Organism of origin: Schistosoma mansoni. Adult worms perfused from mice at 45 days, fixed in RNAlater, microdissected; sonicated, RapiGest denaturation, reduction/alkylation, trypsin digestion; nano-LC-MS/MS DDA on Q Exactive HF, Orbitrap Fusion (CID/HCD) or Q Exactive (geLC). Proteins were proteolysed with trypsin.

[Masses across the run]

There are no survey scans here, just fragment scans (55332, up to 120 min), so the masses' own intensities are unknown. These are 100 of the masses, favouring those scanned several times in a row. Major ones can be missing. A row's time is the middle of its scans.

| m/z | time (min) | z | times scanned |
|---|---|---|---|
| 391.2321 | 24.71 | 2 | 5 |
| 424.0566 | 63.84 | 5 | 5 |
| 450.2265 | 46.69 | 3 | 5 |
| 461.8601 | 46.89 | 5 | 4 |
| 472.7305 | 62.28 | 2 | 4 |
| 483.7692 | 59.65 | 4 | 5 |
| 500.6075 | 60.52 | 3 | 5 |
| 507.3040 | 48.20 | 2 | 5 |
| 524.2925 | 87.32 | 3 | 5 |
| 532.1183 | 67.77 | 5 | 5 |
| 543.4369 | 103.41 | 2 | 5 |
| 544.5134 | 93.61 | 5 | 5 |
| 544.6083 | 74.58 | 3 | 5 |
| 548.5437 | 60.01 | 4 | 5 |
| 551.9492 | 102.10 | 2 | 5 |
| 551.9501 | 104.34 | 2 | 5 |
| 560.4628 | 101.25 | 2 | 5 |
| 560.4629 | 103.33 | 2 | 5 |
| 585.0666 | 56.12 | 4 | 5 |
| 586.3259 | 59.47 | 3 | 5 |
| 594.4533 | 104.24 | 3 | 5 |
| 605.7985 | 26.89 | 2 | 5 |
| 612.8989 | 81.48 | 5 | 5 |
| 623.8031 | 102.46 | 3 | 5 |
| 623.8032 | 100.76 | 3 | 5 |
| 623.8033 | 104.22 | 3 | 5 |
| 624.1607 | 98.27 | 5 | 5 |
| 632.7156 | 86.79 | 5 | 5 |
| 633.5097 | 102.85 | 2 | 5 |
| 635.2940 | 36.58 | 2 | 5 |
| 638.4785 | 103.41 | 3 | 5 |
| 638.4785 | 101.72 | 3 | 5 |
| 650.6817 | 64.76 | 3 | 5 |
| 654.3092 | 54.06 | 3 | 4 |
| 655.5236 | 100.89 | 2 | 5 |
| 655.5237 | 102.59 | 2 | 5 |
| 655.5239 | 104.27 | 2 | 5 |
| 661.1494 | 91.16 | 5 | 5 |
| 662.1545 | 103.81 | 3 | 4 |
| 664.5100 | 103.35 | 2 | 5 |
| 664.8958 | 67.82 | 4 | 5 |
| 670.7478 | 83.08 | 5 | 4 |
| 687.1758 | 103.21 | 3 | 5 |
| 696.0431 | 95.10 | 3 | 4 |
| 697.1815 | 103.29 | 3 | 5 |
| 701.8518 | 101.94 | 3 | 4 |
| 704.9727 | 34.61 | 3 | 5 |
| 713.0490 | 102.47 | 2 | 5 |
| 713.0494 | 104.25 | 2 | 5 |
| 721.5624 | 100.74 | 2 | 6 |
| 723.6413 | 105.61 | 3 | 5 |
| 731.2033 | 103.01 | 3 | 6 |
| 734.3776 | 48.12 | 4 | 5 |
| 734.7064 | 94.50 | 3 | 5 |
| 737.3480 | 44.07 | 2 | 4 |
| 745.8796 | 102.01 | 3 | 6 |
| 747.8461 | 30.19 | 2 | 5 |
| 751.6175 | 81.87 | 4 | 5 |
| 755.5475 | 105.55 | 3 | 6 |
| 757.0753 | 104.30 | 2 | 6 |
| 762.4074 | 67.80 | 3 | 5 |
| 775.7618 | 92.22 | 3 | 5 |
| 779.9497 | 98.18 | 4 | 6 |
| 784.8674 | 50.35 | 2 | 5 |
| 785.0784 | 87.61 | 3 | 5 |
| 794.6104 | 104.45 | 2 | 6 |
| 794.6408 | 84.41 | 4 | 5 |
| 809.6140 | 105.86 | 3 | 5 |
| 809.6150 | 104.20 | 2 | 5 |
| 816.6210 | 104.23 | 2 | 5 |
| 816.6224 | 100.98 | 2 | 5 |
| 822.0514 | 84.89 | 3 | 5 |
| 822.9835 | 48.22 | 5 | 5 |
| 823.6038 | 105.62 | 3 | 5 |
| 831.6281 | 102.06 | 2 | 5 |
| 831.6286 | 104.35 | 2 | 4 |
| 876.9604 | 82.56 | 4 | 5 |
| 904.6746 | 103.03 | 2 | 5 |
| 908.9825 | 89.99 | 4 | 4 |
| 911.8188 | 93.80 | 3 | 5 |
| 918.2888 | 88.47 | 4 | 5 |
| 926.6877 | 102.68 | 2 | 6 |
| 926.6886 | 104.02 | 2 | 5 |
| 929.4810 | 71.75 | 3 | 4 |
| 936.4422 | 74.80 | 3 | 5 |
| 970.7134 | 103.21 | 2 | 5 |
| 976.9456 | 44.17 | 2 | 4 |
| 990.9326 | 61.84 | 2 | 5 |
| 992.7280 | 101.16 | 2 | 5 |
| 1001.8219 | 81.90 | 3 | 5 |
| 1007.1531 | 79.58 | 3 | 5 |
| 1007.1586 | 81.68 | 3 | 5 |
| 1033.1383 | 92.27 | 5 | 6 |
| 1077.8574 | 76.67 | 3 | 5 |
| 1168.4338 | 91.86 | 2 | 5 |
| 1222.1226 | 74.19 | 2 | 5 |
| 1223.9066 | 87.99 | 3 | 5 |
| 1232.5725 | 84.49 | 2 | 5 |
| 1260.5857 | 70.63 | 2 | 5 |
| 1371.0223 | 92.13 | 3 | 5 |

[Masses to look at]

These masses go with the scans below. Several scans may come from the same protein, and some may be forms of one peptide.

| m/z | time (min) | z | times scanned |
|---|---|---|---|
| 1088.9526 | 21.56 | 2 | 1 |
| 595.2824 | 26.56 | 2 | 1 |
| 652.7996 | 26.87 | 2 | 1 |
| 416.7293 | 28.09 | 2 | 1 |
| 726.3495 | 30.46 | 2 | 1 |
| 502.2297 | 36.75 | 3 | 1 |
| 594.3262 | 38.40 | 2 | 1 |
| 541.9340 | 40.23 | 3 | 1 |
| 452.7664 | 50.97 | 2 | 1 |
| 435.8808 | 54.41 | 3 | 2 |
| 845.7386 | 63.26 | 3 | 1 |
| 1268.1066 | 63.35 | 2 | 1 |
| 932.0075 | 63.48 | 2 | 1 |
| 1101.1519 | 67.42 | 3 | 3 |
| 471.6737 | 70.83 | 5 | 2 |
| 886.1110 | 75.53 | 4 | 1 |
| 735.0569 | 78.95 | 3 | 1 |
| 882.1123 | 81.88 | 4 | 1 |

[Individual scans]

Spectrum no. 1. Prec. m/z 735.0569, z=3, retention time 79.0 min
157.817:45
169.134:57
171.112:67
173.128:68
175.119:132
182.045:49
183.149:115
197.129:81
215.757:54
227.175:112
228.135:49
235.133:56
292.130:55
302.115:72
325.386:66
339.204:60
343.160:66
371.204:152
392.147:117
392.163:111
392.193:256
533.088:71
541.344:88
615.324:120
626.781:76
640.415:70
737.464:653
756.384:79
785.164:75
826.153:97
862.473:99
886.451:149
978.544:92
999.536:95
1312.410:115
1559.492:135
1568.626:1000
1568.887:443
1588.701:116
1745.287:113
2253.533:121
Possible identities: no peptide assigned

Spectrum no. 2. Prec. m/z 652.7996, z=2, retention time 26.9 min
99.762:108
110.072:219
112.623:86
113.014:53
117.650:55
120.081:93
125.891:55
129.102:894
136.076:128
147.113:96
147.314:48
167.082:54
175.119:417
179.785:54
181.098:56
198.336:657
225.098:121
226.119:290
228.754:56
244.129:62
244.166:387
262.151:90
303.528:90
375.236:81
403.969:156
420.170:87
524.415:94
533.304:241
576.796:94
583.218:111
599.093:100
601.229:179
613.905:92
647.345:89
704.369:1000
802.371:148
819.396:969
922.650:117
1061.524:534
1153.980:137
Possible identities:
  [Gln->pyro-Glu]-QMDKDGNGTLSR: near certain
Interpreted peaks: 175.119 = y1 | 262.151 = y2 | 375.236 = y3 | 533.304 = y5 | 647.345 = y6 | 704.369 = y7 | 819.396 = y8 | 601.229 = b5 | 802.371 = y8-NH3 | 583.218 = b5-H2O

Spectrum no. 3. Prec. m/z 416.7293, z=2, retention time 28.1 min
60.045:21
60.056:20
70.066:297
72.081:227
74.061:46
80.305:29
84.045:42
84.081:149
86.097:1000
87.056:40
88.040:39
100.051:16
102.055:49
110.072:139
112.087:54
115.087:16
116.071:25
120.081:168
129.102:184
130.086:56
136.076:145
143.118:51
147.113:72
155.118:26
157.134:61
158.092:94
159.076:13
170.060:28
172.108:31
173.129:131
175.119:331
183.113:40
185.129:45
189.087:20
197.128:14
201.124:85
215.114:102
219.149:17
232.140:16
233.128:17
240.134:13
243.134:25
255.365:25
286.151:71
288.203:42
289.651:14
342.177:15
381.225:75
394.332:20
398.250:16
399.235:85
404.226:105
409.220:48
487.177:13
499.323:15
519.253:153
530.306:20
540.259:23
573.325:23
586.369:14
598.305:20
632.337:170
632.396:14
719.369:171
Possible identities:
  LSLDQTR: very likely
Interpreted peaks: 175.119 = y1 | 404.226 = y3 | 519.253 = y4 | 632.337 = y5 | 719.369 = y6 | 201.124 = b2 | 158.092 = y1-NH3 | 183.113 = b2-H2O | 173.129 = a2 | 60.045 = S immonium | 74.061 = T immonium | 84.045 = Q-NH3 immonium | 86.097 = L/I immonium | 88.040 = D immonium | 112.087 = R-NH3 immonium

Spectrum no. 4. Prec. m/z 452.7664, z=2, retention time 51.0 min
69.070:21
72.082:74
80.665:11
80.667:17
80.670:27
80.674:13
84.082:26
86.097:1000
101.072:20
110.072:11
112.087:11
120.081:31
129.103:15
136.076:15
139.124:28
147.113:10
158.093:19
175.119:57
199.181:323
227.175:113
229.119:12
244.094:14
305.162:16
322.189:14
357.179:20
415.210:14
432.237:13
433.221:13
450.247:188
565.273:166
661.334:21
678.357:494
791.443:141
Possible identities:
  ILLDQFR: near certain
Interpreted peaks: 175.119 = y1 | 322.189 = y2 | 450.247 = y3 | 565.273 = y4 | 678.357 = y5 | 791.443 = y6 | 227.175 = b2 | 158.093 = y1-NH3 | 305.162 = y2-NH3 | 432.237 = y3-H2O | 433.221 = y3-NH3 | 661.334 = y5-NH3 | 199.181 = a2 | 229.119 = internal LD | 244.094 = internal DQ | 357.179 = internal LDQ | 86.097 = L/I immonium | 101.072 = Q immonium | 112.087 = R-NH3 immonium | 120.081 = F immonium

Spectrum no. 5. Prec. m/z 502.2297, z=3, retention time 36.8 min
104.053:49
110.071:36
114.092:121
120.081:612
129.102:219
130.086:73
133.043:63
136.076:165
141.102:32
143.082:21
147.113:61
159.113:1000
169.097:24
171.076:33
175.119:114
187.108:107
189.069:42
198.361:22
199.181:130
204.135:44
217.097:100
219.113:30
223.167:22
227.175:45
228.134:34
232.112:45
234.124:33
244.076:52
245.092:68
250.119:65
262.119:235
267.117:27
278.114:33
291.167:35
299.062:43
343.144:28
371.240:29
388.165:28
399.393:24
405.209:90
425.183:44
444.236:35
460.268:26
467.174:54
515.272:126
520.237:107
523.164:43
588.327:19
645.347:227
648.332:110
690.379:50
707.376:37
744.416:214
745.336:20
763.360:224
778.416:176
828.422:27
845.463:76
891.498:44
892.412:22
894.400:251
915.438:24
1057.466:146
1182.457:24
Possible identities:
  SVFNYMDKDNSGK: near certain
Interpreted peaks: 147.113 = y1 | 204.135 = y2 | 291.167 = y3 | 405.209 = y4 | 520.237 = y5 | 648.332 = y6 | 763.360 = y7 | 894.400 = y8 | 1057.466 = y9 | 187.108 = b2 | 129.102 = y1-H2O | 130.086 = y1-NH3 | 169.097 = b2-H2O | 159.113 = a2 | 234.124 = internal FN-CO | 250.119 = internal NY-CO | 262.119 = internal FN | 278.114 = internal NY | 425.183 = internal FNY | 104.053 = M immonium | 120.081 = F immonium | 136.076 = Y immonium

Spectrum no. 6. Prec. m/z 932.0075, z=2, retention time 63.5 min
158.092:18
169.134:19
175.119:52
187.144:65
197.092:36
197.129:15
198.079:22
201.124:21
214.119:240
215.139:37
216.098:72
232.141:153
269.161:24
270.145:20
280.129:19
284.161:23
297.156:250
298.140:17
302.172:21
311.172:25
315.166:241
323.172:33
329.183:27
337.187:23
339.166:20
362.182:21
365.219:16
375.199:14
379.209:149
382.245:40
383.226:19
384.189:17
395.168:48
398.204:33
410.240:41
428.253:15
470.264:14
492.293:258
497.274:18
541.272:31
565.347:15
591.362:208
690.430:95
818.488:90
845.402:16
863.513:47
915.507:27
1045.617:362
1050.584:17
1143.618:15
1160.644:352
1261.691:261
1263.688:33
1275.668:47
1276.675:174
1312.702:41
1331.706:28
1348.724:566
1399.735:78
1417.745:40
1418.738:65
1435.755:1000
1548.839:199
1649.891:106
Possible identities:
  VNTLSSTDINQVVLFGR: near certain
Interpreted peaks: 175.119 = y1 | 232.141 = y2 | 379.209 = y3 | 492.293 = y4 | 591.362 = y5 | 690.430 = y6 | 818.488 = y7 | 1045.617 = y9 | 1160.644 = y10 | 1261.691 = y11 | 1348.724 = y12 | 1435.755 = y13 | 1548.839 = y14 | 1649.891 = y15 | 214.119 = b2 | 315.166 = b3 | 428.253 = b4 | 158.092 = y1-NH3 | 362.182 = y3-NH3 | 915.507 = y8-NH3 | 1143.618 = y10-NH3 | 1331.706 = y12-NH3 | 1417.745 = y13-H2O | 1418.738 = y13-NH3 | 197.092 = b2-NH3 | 297.156 = b3-H2O | 298.140 = b3-NH3 | 410.240 = b4-H2O | 497.274 = b5-H2O | 187.144 = internal TL-CO | 197.129 = internal TL-H2O | 201.124 = internal LS | 215.139 = internal TL | 216.098 = internal NT | 284.161 = internal TLS-H2O | 302.172 = internal TLS | 311.172 = internal NTL-H2O | 329.183 = internal NTL

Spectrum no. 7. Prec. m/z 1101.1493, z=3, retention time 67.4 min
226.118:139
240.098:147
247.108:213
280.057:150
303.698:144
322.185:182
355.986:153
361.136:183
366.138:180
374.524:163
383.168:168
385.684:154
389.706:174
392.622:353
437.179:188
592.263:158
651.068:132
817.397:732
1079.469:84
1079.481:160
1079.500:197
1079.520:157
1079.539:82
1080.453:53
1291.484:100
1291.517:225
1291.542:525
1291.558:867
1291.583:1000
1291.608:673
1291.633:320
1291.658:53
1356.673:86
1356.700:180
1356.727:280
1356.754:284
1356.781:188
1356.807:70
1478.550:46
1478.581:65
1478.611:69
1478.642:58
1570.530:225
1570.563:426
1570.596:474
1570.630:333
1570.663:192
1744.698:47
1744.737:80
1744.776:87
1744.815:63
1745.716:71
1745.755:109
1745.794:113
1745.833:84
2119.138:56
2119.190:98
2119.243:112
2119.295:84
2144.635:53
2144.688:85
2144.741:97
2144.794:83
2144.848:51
Possible identities:
  QYDSVGHSYYTQQPGGNGAPDFDFNSFFR: toss-up
Interpreted peaks: 322.185 = y2 | 817.397 = y6 | 1079.500 = y8 | 1291.583 = y10 | 1744.776 = y16

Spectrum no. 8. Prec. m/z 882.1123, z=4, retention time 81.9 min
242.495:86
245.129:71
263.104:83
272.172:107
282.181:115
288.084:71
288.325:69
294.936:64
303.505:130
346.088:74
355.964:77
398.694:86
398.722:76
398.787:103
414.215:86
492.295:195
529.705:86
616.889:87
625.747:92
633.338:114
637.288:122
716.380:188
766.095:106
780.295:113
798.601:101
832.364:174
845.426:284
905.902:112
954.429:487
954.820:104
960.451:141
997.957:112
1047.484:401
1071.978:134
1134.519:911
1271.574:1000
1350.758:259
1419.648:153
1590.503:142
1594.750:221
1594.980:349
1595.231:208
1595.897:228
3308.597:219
Possible identities:
  GLFDDDDGDDDGFFSPFGGMFHSSDESHGFIR: very likely
Interpreted peaks: 492.295 = y4 | 716.380 = y6 | 845.426 = y7 | 960.451 = y8 | 1047.484 = y9 | 1134.519 = y10 | 1271.574 = y11 | 832.364 = y15(2+) | 905.902 = y16(2+) | 954.429 = y17(2+) | 414.215 = y7-H2O(2+) | 245.129 = internal PF | 263.104 = internal FD | 288.084 = internal DDG | 346.088 = internal DDD

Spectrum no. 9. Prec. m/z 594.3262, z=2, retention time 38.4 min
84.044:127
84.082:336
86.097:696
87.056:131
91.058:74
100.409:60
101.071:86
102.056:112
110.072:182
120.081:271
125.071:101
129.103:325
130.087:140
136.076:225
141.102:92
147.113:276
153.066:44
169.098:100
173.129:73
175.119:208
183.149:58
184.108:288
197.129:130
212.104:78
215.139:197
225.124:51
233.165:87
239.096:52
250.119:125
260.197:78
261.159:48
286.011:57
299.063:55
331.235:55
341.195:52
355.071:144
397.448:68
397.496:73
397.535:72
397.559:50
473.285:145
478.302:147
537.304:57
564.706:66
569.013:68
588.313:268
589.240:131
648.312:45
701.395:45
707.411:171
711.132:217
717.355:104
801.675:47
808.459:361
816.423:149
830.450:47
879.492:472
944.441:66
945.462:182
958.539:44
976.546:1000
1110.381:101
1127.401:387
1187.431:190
Possible identities:
  NPPATTQFALK: near certain
Interpreted peaks: 147.113 = y1 | 260.197 = y2 | 331.235 = y3 | 478.302 = y4 | 707.411 = y6 | 808.459 = y7 | 879.492 = y8 | 976.546 = y9 | 537.304 = y10(2+) | 212.104 = b2 | 129.103 = y1-H2O | 130.087 = y1-NH3 | 958.539 = y9-H2O | 87.056 = a1 | 184.108 = a2 | 141.102 = internal PA-CO | 169.098 = internal PA | 84.044 = Q-NH3 immonium | 84.082 = K-NH3 immonium | 86.097 = L/I immonium | 101.071 = Q immonium | 120.081 = F immonium
Likely co-fragmented peptide: ELEDIDAVQR (2+, m/z 594.30): 175.119 = y1 | 473.285 = y4 | 588.313 = y5 | 701.395 = y6 | 816.423 = y7 | 945.462 = y8

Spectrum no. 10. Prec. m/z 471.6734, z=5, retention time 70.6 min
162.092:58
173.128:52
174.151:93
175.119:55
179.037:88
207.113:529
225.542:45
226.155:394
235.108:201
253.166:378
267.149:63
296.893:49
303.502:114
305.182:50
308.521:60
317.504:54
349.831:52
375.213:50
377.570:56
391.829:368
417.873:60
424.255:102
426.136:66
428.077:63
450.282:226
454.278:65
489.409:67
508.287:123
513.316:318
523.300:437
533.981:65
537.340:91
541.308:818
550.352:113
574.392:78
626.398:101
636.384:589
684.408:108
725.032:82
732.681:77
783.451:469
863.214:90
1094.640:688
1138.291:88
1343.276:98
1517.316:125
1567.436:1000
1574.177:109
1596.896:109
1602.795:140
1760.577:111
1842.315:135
Possible identities:
  IRPSSISFFPKPTIFSVFRK: very likely
Interpreted peaks: 450.282 = y3 | 636.384 = y5 | 783.451 = y6 | 1094.640 = y9 | 454.278 = b4 | 541.308 = b5 | 1596.896 = y13-NH3 | 253.166 = b2-NH3 | 175.119 = b3-H2O(2+) | 523.300 = b5-H2O | 513.316 = a5 | 424.255 = internal PKPT | 537.340 = internal PKPTI | 684.408 = internal PKPTIF

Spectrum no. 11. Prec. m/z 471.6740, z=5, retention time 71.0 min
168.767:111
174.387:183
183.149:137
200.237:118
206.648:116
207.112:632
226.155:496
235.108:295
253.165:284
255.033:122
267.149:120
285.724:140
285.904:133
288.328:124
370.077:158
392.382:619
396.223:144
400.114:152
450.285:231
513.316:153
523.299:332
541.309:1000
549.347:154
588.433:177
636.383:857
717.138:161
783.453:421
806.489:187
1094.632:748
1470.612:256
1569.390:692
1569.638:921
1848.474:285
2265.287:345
Same precursor as scan 10 and at about the same time. The peaks in common include scan 10's b5, y3, y5, y6 and y9.
Possible identities:
  IRPSSISFFPKPTIFSVFRK: very likely
Interpreted peaks: 450.285 = y3 | 549.347 = y4 | 636.383 = y5 | 783.453 = y6 | 1094.632 = y9 | 541.309 = b5 | 253.165 = b2-NH3 | 523.299 = b5-H2O | 513.316 = a5

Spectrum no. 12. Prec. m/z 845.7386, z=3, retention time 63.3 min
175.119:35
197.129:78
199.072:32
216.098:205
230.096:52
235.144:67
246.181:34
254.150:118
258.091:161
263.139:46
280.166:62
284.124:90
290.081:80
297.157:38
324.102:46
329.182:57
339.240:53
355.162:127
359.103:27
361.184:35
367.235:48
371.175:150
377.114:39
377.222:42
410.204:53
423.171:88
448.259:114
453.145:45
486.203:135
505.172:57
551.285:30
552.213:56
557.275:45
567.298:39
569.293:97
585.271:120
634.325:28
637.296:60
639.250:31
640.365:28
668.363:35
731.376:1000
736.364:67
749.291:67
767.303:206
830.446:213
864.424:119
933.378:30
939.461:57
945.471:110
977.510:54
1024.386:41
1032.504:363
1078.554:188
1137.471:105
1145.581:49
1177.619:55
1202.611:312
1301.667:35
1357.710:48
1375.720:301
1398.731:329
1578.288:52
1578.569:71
Possible identities:
  VYC[Carbamidomethyl]ESQPC[Carbamidomethyl]LPVGLSDVPGEAMVK: near certain
Interpreted peaks: 246.181 = y2 | 377.222 = y3 | 448.259 = y4 | 634.325 = y6 | 731.376 = y7 | 830.446 = y8 | 945.471 = y9 | 1032.504 = y10 | 1145.581 = y11 | 1202.611 = y12 | 1301.667 = y13 | 1398.731 = y14 | 263.139 = b2 | 423.171 = b3 | 552.213 = b4 | 639.250 = b5 | 767.303 = b6 | 1024.386 = b8 | 1137.471 = b9 | 749.291 = b6-H2O | 235.144 = a2 | 197.129 = internal PV | 216.098 = internal SQ | 230.096 = internal PC[Carbamidomethyl]-CO | 254.150 = internal PVG | 258.091 = internal PC[Carbamidomethyl] | 284.124 = internal PGE | 290.081 = internal C[Carbamidomethyl]E | 324.102 = internal YC[Carbamidomethyl] | 355.162 = internal PGEA | 359.103 = internal C[Carbamidomethyl]ES-H2O | 367.235 = internal LPVG | 371.175 = internal PC[Carbamidomethyl]L | 377.114 = internal C[Carbamidomethyl]ES | 453.145 = internal YC[Carbamidomethyl]E | 486.203 = internal PGEAM | 505.172 = internal C[Carbamidomethyl]ESQ | 567.298 = internal PC[Carbamidomethyl]LPV | 569.293 = internal PVGLSD | 585.271 = internal PGEAMV

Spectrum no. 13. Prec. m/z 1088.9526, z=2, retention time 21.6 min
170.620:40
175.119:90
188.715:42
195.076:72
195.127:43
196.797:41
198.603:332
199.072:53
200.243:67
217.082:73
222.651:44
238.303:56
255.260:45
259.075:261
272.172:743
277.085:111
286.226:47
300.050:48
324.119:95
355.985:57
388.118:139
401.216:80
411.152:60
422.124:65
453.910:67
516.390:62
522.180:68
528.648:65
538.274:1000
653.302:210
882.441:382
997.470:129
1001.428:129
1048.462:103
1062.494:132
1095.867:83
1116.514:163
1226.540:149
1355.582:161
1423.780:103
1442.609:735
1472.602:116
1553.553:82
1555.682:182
Possible identities:
  EM[Oxidation]ESELSENDDTKDHEPR: near certain
Interpreted peaks: 175.119 = y1 | 272.172 = y2 | 401.216 = y3 | 538.274 = y4 | 653.302 = y5 | 882.441 = y7 | 997.470 = y8 | 1226.540 = y10 | 1355.582 = y11 | 1442.609 = y12 | 1555.682 = y13 | 277.085 = b2 | 259.075 = b2-H2O | 388.118 = b3-H2O | 199.072 = internal ES-H2O | 217.082 = internal ES

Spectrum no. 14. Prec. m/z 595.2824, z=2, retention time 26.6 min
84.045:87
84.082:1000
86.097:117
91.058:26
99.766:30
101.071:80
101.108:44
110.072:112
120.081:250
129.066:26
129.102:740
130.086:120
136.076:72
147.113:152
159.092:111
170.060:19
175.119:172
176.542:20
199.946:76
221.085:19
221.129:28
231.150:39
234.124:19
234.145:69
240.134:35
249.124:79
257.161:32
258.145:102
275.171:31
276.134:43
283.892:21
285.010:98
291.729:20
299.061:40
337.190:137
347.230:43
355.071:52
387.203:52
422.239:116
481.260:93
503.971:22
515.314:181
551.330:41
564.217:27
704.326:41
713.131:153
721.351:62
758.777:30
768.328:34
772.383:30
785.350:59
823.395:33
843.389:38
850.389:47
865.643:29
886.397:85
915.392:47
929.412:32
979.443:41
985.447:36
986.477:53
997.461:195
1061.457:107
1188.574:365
Possible identities:
  KFETM[Oxidation]DFQK: near certain
Interpreted peaks: 147.113 = y1 | 275.171 = y2 | 422.239 = y3 | 785.350 = y6 | 1061.457 = y8 | 768.328 = b6 | 915.392 = b7 | 129.102 = y1-H2O | 130.086 = y1-NH3 | 257.161 = y2-H2O | 258.145 = y2-NH3 | 721.351 = y6-CH4SO | 850.389 = y7-CH4SO | 997.461 = y8-CH4SO | 387.203 = b3-H2O | 704.326 = b6-CH4SO | 101.108 = a1 | 84.045 = E-H2O immonium | 84.082 = K-NH3 immonium | 101.071 = Q immonium | 120.081 = F immonium

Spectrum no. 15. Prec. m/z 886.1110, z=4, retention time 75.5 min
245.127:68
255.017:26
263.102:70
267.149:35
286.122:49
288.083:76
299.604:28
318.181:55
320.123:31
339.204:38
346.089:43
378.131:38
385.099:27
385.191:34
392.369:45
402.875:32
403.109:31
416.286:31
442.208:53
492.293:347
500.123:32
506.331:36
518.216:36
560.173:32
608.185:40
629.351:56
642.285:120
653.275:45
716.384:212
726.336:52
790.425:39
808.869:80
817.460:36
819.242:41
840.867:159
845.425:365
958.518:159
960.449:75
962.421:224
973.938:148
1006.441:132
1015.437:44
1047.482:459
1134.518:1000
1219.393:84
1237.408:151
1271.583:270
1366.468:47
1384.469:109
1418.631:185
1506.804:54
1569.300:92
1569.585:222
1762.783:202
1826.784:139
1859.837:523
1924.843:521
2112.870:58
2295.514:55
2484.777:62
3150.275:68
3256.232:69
Compared with scan 8, the neutral mass is about 15.99 Da heavier. Recurring here: scan 8's y4, y6, y7, y8, y9, y10 and y11. Moved by the same mass, divided by the ion's charge: scan 8's y17(2+) to 962.421.
Possible identities:
  GLFDDDDGDDDGFFSPFGGM[Oxidation]FHSSDESHGFIR: very likely
Interpreted peaks: 492.293 = y4 | 629.351 = y5 | 716.384 = y6 | 845.425 = y7 | 960.449 = y8 | 1047.482 = y9 | 1134.518 = y10 | 1271.583 = y11 | 1418.631 = y12 | 1826.784 = y16 | 962.421 = y17(2+) | 318.181 = b3 | 1237.408 = b12 | 1384.469 = b13 | 1762.783 = y16-CH4SO | 1859.837 = y17-CH4SO | 1219.393 = b12-H2O | 1366.468 = b13-H2O | 245.127 = internal PF | 263.102 = internal FD | 288.083 = internal DDG | 320.123 = internal DGF | 346.089 = internal DDD | 378.131 = internal FDD | 403.109 = internal DDDG | 653.275 = internal PFGGM[Oxidation]F

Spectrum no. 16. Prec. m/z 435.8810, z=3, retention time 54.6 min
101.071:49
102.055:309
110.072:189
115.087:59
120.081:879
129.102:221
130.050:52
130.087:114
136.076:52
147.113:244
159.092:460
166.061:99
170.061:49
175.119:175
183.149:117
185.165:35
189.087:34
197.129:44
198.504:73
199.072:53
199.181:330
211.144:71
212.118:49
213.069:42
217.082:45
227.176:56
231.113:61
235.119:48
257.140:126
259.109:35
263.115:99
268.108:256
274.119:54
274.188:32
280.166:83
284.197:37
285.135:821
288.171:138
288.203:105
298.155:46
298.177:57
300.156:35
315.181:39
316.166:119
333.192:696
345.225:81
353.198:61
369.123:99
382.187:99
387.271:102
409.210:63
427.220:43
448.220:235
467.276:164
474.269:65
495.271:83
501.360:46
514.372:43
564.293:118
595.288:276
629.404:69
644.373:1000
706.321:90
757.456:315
Possible identities:
  FHPLSEFDWK: near certain
Interpreted peaks: 147.113 = y1 | 333.192 = y2 | 448.220 = y3 | 595.288 = y4 | 285.135 = b2 | 382.187 = b3 | 495.271 = b4 | 129.102 = y1-H2O | 130.087 = y1-NH3 | 315.181 = y2-H2O | 316.166 = y2-NH3 | 706.321 = y5-H2O | 564.293 = b5-H2O | 257.140 = a2 | 467.276 = a4 | 183.149 = internal PL-CO | 189.087 = internal SE-CO | 199.072 = internal SE-H2O | 211.144 = internal PL | 217.082 = internal SE | 235.119 = internal HP | 280.166 = internal PLS-H2O | 298.177 = internal PLS | 427.220 = internal PLSE | 102.055 = E immonium | 110.072 = H immonium | 120.081 = F immonium | 159.092 = W immonium

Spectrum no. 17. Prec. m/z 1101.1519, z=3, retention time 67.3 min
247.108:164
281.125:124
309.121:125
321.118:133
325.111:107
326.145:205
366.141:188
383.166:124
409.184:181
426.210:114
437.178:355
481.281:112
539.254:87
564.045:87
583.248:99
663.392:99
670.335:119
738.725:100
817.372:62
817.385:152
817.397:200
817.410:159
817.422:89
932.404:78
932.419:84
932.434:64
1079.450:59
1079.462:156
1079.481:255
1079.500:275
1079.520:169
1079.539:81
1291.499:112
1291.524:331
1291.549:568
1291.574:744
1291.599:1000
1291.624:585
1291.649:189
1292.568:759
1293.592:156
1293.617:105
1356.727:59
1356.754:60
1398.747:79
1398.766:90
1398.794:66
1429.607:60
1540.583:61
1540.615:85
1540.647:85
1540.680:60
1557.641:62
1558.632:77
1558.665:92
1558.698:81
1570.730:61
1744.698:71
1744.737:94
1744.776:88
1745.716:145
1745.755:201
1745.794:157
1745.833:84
Possible identities:
  QYDSVGHSYYTQQPGGNGAPDFDFNSFFR: very likely
Interpreted peaks: 670.335 = y5 | 817.397 = y6 | 932.419 = y7 | 1079.500 = y8 | 1291.574 = y10 | 1744.776 = y16 | 1429.607 = b12 | 1557.641 = b13 | 539.254 = y4-NH3 | 1540.647 = b13-NH3 | 1558.632 = b13 M+1 | 1745.794 = y16 M+1

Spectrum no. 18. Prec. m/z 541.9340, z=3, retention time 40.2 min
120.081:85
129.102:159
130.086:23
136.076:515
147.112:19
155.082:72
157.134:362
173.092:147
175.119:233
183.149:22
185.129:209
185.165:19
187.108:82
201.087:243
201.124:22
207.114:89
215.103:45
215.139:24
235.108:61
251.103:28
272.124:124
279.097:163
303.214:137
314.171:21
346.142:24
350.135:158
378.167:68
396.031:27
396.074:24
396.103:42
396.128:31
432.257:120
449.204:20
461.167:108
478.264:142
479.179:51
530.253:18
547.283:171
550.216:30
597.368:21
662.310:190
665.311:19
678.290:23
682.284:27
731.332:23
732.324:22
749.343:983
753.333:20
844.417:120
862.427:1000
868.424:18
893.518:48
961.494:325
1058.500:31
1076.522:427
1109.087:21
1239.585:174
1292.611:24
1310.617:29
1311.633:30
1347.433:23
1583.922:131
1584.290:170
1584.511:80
Possible identities:
  IAEAYDVLSDDEKR: near certain
Interpreted peaks: 175.119 = y1 | 303.214 = y2 | 432.257 = y3 | 547.283 = y4 | 662.310 = y5 | 749.343 = y6 | 862.427 = y7 | 961.494 = y8 | 1076.522 = y9 | 1239.585 = y10 | 1310.617 = y11 | 185.129 = b2 | 314.171 = b3 | 731.332 = y6-H2O | 844.417 = y7-H2O | 1292.611 = y11-H2O | 157.134 = a2 | 173.092 = internal AE-CO | 187.108 = internal DV-CO | 201.087 = internal AE | 201.124 = internal LS | 207.114 = internal AY-CO | 215.103 = internal DV | 235.108 = internal AY | 251.103 = internal YD-CO | 272.124 = internal AEA | 279.097 = internal YD | 350.135 = internal AYD | 378.167 = internal YDV | 449.204 = internal AYDV | 479.179 = internal EAYD | 136.076 = Y immonium

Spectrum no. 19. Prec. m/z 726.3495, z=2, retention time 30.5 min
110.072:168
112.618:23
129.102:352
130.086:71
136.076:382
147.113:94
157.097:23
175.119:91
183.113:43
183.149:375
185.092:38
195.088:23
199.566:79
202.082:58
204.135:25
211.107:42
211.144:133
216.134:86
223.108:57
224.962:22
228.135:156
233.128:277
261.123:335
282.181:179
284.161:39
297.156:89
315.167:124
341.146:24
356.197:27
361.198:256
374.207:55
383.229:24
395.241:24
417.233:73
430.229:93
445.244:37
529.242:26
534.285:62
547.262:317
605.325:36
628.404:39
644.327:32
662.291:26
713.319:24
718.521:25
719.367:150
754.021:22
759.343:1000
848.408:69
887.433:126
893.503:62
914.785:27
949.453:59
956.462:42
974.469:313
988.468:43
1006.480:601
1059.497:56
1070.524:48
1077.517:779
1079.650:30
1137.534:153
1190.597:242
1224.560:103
Possible identities:
  LNSYSKPDGEWR: near certain
Interpreted peaks: 175.119 = y1 | 361.198 = y2 | 547.262 = y4 | 662.291 = y5 | 759.343 = y6 | 887.433 = y7 | 974.469 = y8 | 1137.534 = y9 | 1224.560 = y10 | 228.135 = b2 | 315.167 = b3 | 956.462 = y8-H2O | 211.107 = b2-NH3 | 297.156 = b3-H2O | 136.076 = Y immonium
Likely co-fragmented peptide: YPIAGTENASSNVK (2+, m/z 725.86): 147.113 = y1 | 261.123 = b2 | 374.207 = b3 | 445.244 = b4 | 534.285 = y5 | 605.325 = y6 | 719.367 = y7 | 848.408 = y8 | 949.453 = y9 | 1006.480 = y10 | 1077.517 = y11 | 1190.597 = y12

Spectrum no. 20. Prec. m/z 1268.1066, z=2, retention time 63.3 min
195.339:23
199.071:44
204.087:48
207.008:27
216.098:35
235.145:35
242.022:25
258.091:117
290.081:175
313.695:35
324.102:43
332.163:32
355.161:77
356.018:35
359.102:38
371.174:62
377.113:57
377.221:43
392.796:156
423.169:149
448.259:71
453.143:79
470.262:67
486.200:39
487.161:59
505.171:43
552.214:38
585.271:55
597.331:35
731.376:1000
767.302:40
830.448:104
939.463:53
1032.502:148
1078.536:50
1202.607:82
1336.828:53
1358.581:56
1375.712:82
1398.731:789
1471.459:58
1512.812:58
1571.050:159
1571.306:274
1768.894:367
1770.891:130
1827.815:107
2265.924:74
Same neutral mass as scan 12, at another charge and at about the same time. Shared peaks include that scan's b6, y3, y4, y7, y8, y10, y12 and y14.
Possible identities:
  VYC[Carbamidomethyl]ESQPC[Carbamidomethyl]LPVGLSDVPGEAMVK: very likely
Interpreted peaks: 377.221 = y3 | 448.259 = y4 | 731.376 = y7 | 830.448 = y8 | 1032.502 = y10 | 1202.607 = y12 | 1398.731 = y14 | 1768.894 = y17 | 423.169 = b3 | 552.214 = b4 | 767.302 = b6 | 235.145 = a2 | 216.098 = internal SQ | 258.091 = internal PC[Carbamidomethyl] | 290.081 = internal C[Carbamidomethyl]E | 324.102 = internal YC[Carbamidomethyl] | 355.161 = internal PGEA | 359.102 = internal C[Carbamidomethyl]ES-H2O | 371.174 = internal PC[Carbamidomethyl]L | 377.113 = internal C[Carbamidomethyl]ES | 453.143 = internal YC[Carbamidomethyl]E | 486.200 = internal PGEAM | 505.171 = internal C[Carbamidomethyl]ESQ | 585.271 = internal PGEAMV

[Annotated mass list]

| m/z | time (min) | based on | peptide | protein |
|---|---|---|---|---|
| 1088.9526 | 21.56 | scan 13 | EM[Oxidation]ESELSENDDTKDHEPR | dTMP kinase (C4PXA6) |
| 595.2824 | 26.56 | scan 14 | KFETM[Oxidation]DFQK | dTMP kinase (C4PXA6) |
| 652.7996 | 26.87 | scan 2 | [Gln->pyro-Glu]-QMDKDGNGTLSR | Putative calmodulin; Similar to 16 kDa calcium-binding protein (G4VR57) |
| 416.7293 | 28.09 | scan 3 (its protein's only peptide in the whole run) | LSLDQTR | Complex I-49kD (A0A5K4FC41) (rests on one peptide) |
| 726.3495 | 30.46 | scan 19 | LNSYSKPDGEWR | Single-strand binding protein (A0A3Q0KRK1) |
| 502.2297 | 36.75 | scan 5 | SVFNYMDKDNSGK | Putative calmodulin; Similar to 16 kDa calcium-binding protein (G4VR57) |
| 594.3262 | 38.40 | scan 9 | NPPATTQFALK | Transmembrane protein (A0A3Q0KSY7) |
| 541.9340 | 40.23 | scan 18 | IAEAYDVLSDDEKR | DnaJ homolog subfamily B member 9 (G4VEK3) |
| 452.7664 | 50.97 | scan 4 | ILLDQFR | Putative calmodulin; Similar to 16 kDa calcium-binding protein (G4VR57) |
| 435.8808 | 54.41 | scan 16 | FHPLSEFDWK | dTMP kinase (C4PXA6) |
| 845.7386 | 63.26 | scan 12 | VYC[Carbamidomethyl]ESQPC[Carbamidomethyl]LPVGLSDVPGEAMVK | Casein kinase II subunit beta (G4VM90) |
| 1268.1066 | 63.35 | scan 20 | VYC[Carbamidomethyl]ESQPC[Carbamidomethyl]LPVGLSDVPGEAMVK | Casein kinase II subunit beta (G4VM90) |
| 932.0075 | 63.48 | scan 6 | VNTLSSTDINQVVLFGR | Single-strand binding protein (A0A3Q0KRK1) |
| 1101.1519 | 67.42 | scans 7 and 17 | QYDSVGHSYYTQQPGGNGAPDFDFNSFFR | DnaJ homolog subfamily B member 9 (G4VEK3) |
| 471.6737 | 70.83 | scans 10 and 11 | IRPSSISFFPKPTIFSVFRK | Transmembrane protein (A0A3Q0KSY7) |
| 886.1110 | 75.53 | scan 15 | GLFDDDDGDDDGFFSPFGGM[Oxidation]FHSSDESHGFIR | DnaJ homolog subfamily B member 9 (G4VEK3) |
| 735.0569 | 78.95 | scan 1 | no label | - |
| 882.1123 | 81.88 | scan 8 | GLFDDDDGDDDGFFSPFGGMFHSSDESHGFIR | DnaJ homolog subfamily B member 9 (G4VEK3) |

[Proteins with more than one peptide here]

- Scans 2, 4 and 5: 3 peptides of Putative calmodulin; Similar to 16 kDa calcium-binding protein (G4VR57). These scans cover residues 5-23 and 79-91 of its 99 residues.
- Scans 6 and 19: 2 peptides of Single-strand binding protein (A0A3Q0KRK1). These scans cover residues 28-44 and 112-123 of its 171 residues.
- Scans 8, 15, 17 and 18: 3 peptides of DnaJ homolog subfamily B member 9 (G4VEK3). These scans cover residues 71-84, 86-114 and 136-167 of its 192 residues. Scan 7 may belong here too.
- Scans 9, 10 and 11: 2 peptides of Transmembrane protein (A0A3Q0KSY7). These scans cover residues 16-35 and 47-57 of its 564 residues.
- Scans 13, 14 and 16: 3 peptides of dTMP kinase (C4PXA6). These scans cover residues 113-122, 158-166 and 178-195 of its 222 residues.